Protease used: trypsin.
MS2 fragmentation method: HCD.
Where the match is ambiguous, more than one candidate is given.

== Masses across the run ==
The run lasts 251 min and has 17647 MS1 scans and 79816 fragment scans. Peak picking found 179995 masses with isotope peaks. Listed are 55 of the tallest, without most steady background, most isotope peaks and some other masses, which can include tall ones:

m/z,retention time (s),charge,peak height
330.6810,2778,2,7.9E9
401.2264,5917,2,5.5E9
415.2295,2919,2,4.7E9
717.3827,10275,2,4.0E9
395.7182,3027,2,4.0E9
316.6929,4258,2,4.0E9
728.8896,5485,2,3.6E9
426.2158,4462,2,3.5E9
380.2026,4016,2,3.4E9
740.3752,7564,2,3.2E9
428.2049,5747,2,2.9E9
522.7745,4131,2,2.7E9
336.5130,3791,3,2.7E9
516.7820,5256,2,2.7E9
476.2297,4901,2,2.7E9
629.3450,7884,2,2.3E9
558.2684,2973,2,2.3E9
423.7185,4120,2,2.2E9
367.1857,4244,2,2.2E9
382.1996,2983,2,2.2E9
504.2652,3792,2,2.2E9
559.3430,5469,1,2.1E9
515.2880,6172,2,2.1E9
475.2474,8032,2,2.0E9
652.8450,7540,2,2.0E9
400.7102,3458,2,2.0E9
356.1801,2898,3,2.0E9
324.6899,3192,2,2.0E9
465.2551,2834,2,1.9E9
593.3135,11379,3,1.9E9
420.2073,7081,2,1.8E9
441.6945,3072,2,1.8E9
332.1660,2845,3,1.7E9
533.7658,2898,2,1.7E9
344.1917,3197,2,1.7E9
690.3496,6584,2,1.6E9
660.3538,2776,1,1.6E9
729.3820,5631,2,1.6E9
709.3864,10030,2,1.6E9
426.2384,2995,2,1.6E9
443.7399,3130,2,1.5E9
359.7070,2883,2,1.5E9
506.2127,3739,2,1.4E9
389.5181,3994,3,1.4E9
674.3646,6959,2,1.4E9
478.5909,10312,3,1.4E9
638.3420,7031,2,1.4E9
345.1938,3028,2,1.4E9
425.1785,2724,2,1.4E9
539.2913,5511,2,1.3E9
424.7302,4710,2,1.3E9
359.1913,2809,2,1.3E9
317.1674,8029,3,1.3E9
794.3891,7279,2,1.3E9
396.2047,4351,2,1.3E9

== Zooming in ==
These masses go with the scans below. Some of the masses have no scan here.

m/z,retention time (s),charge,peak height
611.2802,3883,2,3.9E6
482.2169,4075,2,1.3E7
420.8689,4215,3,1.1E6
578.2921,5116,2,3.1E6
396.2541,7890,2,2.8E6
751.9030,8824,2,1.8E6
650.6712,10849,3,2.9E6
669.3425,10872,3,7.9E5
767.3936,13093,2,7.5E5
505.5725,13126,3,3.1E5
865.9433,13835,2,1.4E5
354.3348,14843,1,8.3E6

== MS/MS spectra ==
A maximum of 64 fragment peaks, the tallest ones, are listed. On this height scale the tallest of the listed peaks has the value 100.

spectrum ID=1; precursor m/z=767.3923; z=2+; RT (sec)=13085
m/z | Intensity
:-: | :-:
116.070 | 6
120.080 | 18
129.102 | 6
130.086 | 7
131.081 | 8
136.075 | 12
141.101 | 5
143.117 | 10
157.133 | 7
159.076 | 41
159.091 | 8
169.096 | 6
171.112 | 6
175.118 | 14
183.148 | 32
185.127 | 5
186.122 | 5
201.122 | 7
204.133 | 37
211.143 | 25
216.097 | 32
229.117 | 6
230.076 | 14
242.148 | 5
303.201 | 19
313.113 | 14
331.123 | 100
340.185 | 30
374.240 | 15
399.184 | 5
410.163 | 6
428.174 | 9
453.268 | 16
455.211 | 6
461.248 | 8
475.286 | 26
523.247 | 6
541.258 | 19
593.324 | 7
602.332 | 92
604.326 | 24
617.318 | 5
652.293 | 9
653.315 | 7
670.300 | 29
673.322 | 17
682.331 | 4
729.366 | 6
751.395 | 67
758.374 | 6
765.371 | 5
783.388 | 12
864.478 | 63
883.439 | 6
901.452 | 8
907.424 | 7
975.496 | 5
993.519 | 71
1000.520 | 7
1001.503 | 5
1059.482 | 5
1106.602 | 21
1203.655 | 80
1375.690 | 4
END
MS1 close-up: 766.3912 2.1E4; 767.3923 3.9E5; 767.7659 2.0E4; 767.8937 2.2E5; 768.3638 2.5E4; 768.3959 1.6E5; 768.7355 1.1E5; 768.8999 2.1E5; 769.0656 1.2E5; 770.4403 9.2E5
First choice: unknown

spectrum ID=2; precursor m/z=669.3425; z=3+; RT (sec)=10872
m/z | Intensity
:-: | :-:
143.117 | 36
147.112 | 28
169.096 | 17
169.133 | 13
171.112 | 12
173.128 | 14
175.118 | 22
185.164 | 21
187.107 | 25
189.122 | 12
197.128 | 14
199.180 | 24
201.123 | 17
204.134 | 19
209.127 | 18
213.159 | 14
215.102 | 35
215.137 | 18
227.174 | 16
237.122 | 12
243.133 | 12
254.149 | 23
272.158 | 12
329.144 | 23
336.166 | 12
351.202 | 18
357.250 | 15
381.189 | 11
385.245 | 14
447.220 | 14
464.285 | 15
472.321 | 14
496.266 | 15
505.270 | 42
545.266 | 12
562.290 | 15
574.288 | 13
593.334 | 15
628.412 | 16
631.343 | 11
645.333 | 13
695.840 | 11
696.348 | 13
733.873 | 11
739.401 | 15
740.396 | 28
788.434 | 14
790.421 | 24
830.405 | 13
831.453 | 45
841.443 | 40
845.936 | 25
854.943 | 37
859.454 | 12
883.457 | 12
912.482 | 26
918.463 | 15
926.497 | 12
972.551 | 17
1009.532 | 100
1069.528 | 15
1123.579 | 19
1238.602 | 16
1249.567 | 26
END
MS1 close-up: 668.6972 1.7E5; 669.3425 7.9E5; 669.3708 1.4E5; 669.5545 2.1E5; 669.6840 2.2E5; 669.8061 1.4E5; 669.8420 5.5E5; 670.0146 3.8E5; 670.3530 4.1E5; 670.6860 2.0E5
First choice: no peptide assigned

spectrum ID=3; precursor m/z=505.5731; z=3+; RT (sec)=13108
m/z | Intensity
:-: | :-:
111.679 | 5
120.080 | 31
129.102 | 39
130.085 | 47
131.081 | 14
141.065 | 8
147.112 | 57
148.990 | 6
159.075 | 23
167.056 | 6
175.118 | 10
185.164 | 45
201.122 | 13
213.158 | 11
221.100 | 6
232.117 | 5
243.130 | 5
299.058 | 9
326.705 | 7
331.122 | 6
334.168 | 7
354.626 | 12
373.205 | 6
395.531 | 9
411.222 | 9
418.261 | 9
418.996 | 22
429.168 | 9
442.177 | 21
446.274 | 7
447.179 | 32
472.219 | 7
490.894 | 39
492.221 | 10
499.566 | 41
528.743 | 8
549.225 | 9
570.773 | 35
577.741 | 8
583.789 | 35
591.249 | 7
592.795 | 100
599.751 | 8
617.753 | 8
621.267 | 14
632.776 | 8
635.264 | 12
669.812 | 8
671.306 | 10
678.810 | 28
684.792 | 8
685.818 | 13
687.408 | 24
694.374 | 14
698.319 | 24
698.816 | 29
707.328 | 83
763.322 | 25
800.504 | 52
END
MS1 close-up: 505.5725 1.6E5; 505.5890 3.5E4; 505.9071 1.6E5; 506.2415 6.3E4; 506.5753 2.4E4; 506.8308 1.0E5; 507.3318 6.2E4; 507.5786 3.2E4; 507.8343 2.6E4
First choice: TGGDPLELFETAVK, carrying a calcium ion in place of two protons (+37.947 Da) at an undetermined site
Posterior probability: 0.40
Matched peaks: 120.080 (immonium F); 129.102 (y1-H2O); 130.085 (y1-NH3); 131.081 (a2); 141.065 (b2-H2O); 147.112 (y1); 159.075 (b2); 201.122 (y4-NH3++); 331.122 (b4); 418.261 (y4); 499.566 (parent-H2O+++); 583.789 (y10-H2O++); 592.795 (y10++); 669.812 (y12-H2O++); 678.810 (y12++); 694.374 (y6); 698.319 (y13-H2O++); 698.816 (y13-NH3++); 707.328 (y13++)

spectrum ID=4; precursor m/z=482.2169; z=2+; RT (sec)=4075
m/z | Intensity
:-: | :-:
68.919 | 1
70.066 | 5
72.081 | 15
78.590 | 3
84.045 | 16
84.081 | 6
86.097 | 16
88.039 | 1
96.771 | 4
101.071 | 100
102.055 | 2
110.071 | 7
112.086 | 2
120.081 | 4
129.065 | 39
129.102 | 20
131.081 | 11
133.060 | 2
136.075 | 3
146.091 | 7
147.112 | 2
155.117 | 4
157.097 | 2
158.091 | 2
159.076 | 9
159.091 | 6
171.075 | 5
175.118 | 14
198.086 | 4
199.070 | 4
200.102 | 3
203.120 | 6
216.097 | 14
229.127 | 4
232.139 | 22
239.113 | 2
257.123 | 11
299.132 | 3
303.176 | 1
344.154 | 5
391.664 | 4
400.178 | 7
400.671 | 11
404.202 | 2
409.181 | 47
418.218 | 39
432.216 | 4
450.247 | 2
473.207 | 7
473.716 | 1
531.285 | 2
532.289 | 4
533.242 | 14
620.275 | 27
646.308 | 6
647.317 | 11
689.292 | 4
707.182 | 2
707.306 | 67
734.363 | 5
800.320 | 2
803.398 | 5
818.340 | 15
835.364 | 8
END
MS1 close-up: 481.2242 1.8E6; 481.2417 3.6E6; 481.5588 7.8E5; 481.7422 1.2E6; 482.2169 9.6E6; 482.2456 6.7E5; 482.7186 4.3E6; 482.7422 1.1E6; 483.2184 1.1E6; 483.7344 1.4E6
First choice: GAQSSDWGR
Posterior probability: 0.99
Matched peaks: 84.045 (immonium Q-NH3); 88.039 (immonium D); 101.071 (a2); 112.086 (immonium R-NH3); 129.065 (b2); 158.091 (y1-NH3); 159.091 (immonium W); 175.118 (y1); 198.086 (int. QS-H2O); 200.102 (int. AQ); 216.097 (int. QS); 229.127 (a3); 232.139 (y2); 239.113 (b3-H2O); 257.123 (b3); 344.154 (b4); 409.181 (y7-H2O++); 418.218 (y3); 473.207 (parent-H2O++); 533.242 (y4); 620.275 (y5); 689.292 (y6-H2O); 707.306 (y6); 818.340 (y7-NH3); 835.364 (y7)

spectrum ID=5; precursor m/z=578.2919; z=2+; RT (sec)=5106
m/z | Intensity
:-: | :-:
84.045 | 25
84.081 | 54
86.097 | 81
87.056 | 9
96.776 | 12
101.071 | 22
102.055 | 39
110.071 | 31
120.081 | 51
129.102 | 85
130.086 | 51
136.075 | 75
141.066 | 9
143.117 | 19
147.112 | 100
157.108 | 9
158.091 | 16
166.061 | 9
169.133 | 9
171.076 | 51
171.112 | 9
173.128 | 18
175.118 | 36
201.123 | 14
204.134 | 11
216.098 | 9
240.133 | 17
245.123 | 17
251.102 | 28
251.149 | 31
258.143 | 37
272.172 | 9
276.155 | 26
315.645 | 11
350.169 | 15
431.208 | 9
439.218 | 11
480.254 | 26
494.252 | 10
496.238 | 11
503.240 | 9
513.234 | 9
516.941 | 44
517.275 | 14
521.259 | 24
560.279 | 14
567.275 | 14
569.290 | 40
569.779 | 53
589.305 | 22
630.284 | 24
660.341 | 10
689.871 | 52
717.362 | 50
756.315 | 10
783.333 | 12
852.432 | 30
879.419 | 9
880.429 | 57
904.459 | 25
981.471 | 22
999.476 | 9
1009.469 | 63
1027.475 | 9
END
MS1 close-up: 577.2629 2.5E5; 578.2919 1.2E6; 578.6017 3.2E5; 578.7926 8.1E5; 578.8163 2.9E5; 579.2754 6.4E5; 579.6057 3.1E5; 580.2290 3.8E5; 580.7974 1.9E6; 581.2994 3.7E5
First choice: RVGFEAGYEK
Posterior probability: 0.99
Matched peaks: 84.045 (immonium E-H2O); 84.081 (immonium K-NH3); 102.055 (immonium E); 120.081 (immonium F); 129.102 (y1-H2O); 130.086 (y1-NH3); 136.075 (immonium Y); 147.112 (y1); 258.143 (y2-H2O); 276.155 (y2); 439.218 (y3); 496.238 (y4); 567.275 (y5); 569.290 (parent-H2O++); 569.779 (parent-NH3++); 589.305 (b5); 660.341 (b6); 717.362 (b7); 852.432 (a8); 880.429 (b8); 981.471 (y9-H2O); 999.476 (y9); 1009.469 (b9)

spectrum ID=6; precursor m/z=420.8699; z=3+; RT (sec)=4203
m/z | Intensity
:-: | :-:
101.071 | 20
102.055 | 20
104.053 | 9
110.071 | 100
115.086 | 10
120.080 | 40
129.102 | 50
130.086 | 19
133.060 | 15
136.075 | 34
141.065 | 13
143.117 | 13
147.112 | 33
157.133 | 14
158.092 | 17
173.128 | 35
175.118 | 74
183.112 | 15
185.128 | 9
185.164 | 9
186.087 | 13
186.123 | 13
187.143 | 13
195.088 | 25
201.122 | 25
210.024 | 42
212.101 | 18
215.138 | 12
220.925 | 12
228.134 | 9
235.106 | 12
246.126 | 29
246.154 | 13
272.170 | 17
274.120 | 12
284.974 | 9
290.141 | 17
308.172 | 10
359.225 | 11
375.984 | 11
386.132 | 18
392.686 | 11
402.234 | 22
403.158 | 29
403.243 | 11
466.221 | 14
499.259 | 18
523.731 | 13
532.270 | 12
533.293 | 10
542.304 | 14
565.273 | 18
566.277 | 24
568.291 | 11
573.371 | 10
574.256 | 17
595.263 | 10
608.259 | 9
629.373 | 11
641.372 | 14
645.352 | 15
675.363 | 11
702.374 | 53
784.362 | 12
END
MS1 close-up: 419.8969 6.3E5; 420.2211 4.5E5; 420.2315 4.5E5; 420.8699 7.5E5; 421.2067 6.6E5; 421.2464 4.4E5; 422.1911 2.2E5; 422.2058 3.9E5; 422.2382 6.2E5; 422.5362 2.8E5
First choice: LTDFSEHQQR
Posterior probability: 0.99
Matched peaks: 101.071 (immonium Q); 102.055 (immonium E); 110.071 (immonium H); 120.080 (immonium F); 158.092 (y1-NH3); 175.118 (y1); 187.143 (a2); 215.138 (b2); 392.686 (y6++); 466.221 (y7++); 523.731 (y8++); 568.291 (y4); 574.256 (y9++); 784.362 (y6)
Likely interfering peptide: HGLLEDR, 2+, precursor 420.22. Ions: 195.088 (b2); 308.172 (b3); 532.270 (y4); 645.352 (y5); 702.374 (y6)

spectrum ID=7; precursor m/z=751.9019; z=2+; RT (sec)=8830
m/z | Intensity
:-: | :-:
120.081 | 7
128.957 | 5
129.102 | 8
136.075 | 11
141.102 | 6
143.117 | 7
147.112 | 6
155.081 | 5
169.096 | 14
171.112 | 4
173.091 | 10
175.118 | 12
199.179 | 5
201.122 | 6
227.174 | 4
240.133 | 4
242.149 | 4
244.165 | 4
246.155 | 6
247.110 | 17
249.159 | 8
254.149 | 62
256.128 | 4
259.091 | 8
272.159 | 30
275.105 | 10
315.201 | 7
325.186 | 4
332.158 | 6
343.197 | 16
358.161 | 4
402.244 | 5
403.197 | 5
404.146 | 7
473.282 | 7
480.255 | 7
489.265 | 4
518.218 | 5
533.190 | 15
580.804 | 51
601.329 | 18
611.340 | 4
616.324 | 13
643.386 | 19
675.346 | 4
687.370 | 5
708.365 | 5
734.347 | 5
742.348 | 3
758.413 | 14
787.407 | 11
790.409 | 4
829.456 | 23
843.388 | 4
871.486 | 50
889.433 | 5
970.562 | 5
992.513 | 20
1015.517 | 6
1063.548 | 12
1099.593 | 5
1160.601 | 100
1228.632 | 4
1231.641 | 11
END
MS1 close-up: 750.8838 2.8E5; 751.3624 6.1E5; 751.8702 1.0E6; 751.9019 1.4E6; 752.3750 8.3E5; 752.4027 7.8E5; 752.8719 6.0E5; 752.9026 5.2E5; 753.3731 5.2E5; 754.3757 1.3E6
First choice: ATVAPAYADGLAGVAR
Posterior probability: 0.99
Matched peaks: 136.075 (immonium Y); 141.102 (int. AP-CO); 143.117 (int. VA-CO); 155.081 (b2-H2O); 169.096 (int. AP); 171.112 (int. VA); 173.091 (b2); 175.118 (y1); 201.122 (int. TV); 240.133 (int. APA); 242.149 (int. GLA); 244.165 (a3); 246.155 (y2); 254.149 (b3-H2O); 272.159 (b3); 315.201 (a4); 325.186 (b4-H2O); 332.158 (int. PAY); 343.197 (b4); 402.244 (y4); 403.197 (int. APAY); 473.282 (y5); 580.804 (y12++); 616.324 (y13++); 643.386 (y7); 758.413 (y8); 829.456 (y9); 992.513 (y10); 1063.548 (y11); 1160.601 (y12); 1231.641 (y13)

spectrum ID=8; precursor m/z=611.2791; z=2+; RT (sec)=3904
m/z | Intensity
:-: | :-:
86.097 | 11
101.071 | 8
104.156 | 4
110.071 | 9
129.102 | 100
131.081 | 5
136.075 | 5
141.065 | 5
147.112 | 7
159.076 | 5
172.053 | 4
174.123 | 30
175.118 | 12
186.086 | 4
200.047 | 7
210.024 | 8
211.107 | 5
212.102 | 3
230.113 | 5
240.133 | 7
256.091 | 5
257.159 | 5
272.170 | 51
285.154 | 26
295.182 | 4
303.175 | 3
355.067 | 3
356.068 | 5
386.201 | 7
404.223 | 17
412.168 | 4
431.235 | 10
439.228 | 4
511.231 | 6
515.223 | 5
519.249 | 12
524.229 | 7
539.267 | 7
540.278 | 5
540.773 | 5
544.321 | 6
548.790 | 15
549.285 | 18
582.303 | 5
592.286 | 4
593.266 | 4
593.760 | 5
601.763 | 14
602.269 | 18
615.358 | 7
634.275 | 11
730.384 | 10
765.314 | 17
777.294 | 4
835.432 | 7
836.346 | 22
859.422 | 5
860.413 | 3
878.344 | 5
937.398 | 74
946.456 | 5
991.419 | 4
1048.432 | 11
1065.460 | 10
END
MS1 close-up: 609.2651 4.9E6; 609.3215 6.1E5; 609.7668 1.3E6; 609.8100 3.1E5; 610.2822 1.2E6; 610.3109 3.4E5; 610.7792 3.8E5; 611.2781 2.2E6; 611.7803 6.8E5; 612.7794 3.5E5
First choice: (+57.02)-VQTAMDDGATR
Posterior probability: 0.85
Matched peaks: 101.071 (immonium Q); 129.102 (a1); 175.118 (y1); 212.102 (int. QT-H2O); 230.113 (int. QT); 257.159 (a2); 285.154 (b2); 386.201 (b3); 404.223 (y4); 439.228 (b4-H2O); 519.249 (y5); 524.229 (y10-H2O++); 602.269 (parent-H2O++); 634.275 (y6); 765.314 (y7); 836.346 (y8); 937.398 (y9); 1048.432 (y10-NH3); 1065.460 (y10)

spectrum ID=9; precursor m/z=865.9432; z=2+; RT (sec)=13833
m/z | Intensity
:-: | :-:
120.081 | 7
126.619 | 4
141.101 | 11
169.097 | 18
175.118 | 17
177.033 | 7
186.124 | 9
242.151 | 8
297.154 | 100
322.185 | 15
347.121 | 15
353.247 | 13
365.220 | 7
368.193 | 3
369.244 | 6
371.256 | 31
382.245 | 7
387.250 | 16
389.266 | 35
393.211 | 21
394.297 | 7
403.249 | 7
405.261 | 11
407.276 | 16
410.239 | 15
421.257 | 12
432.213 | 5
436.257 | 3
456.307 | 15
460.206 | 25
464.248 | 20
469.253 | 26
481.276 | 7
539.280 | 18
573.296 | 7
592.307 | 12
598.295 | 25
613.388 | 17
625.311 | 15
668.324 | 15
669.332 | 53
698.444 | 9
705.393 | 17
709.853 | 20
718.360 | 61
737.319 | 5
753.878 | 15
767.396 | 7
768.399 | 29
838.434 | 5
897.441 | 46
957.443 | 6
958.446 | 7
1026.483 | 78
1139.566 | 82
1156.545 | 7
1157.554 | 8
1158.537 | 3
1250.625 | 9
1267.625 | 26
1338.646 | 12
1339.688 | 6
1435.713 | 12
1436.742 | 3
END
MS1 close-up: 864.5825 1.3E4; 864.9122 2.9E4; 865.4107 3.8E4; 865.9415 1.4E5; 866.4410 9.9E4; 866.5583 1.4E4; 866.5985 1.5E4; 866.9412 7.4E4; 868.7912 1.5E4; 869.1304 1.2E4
First choice: (-17.03)-QIAPAQLEEVAEFFR
Posterior probability: 0.99
Matched peaks: 120.081 (immonium F); 141.101 (int. AP-CO); 169.097 (int. AP); 175.118 (y1); 297.154 (int. PAQ); 322.185 (y2); 368.193 (int. APAQ); 393.211 (b4); 410.239 (int. PAQL); 464.248 (b5); 469.253 (y3); 539.280 (int. PAQLE); 592.307 (b6); 598.295 (y4); 625.311 (y10-H2O++); 668.324 (int. PAQLEE); 669.332 (y5); 705.393 (b7); 709.853 (y12-NH3++); 718.360 (y12++); 753.878 (y13++); 768.399 (y6); 897.441 (y7); 1026.483 (y8); 1139.566 (y9); 1267.625 (y10); 1435.713 (y12)

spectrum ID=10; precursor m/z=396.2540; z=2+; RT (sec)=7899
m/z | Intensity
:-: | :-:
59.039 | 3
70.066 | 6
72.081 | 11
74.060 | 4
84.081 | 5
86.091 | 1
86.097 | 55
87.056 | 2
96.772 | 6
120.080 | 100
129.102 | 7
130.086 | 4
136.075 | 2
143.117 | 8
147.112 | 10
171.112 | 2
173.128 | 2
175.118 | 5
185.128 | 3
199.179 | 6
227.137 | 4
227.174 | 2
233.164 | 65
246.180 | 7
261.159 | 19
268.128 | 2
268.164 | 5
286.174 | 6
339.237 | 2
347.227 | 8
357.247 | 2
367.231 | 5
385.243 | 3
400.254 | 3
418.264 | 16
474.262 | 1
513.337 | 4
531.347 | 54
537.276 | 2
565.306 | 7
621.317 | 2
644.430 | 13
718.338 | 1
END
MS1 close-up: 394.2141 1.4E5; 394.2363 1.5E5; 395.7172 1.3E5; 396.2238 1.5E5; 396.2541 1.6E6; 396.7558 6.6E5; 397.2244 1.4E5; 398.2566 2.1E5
First choice: FLIATVK
Posterior probability: 0.98
Matched peaks: 72.081 (immonium V); 74.060 (immonium T); 84.081 (immonium K-NH3); 86.097 (immonium L/I); 120.080 (immonium F); 129.102 (y1-H2O); 130.086 (y1-NH3); 147.112 (y1); 185.128 (int. IA); 199.179 (int. LI-CO); 227.174 (int. LI); 233.164 (a2); 246.180 (y2); 261.159 (b2); 268.164 (int. IAT-H2O); 286.174 (int. IAT); 347.227 (y3); 385.243 (int. IATV); 400.254 (y4-H2O); 418.264 (y4); 513.337 (y5-H2O); 531.347 (y5); 644.430 (y6)

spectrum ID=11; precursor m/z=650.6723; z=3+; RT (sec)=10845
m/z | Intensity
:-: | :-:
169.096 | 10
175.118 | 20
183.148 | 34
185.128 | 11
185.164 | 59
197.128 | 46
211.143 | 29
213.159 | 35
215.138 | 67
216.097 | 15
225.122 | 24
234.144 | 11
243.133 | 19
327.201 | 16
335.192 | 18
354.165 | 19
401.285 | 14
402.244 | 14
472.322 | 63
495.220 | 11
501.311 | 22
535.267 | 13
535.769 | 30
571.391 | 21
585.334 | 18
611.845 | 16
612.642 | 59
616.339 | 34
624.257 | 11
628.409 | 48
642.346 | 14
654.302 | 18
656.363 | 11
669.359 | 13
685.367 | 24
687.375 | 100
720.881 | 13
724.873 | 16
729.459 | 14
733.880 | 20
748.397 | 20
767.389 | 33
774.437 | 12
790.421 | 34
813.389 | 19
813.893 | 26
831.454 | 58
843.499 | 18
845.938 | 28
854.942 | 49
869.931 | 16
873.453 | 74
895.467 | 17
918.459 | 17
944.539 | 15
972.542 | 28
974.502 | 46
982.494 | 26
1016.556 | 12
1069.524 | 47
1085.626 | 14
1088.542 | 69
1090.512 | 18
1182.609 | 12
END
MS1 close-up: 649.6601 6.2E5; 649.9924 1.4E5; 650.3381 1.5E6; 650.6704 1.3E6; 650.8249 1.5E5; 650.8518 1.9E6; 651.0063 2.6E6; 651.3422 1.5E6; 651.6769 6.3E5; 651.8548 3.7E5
First choice: IPLADEQISSFYHITSK selected as M+1
Posterior probability: 0.99
Matched peaks: 183.148 (a2); 211.143 (b2); 234.144 (y2); 335.192 (y3); 535.267 (y9++); 535.769 (y9++ M+1); 585.334 (y5); 612.642 (y16+++); 748.397 (y6); 767.389 (b7); 813.389 (y14++); 813.893 (y14++ M+1); 869.931 (y15++); 895.467 (y7); 918.459 (y16++); 982.494 (y8); 1069.524 (y9); 1182.609 (y10)

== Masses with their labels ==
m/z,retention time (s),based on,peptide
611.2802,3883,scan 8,(+57.02)-VQTAMDDGATR
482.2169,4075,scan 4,GAQSSDWGR
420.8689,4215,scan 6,LTDFSEHQQR
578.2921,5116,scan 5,RVGFEAGYEK
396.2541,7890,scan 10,FLIATVK
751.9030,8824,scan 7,ATVAPAYADGLAGVAR
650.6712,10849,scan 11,IPLADEQISSFYHITSK selected as M+1
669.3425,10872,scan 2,unlabelled
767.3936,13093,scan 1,unlabelled
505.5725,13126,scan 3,TGGDPLELFETAVK + a calcium ion in place of two protons (+37.947 Da) (site open) (only a guess)
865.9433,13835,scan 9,(-17.03)-QIAPAQLEEVAEFFR
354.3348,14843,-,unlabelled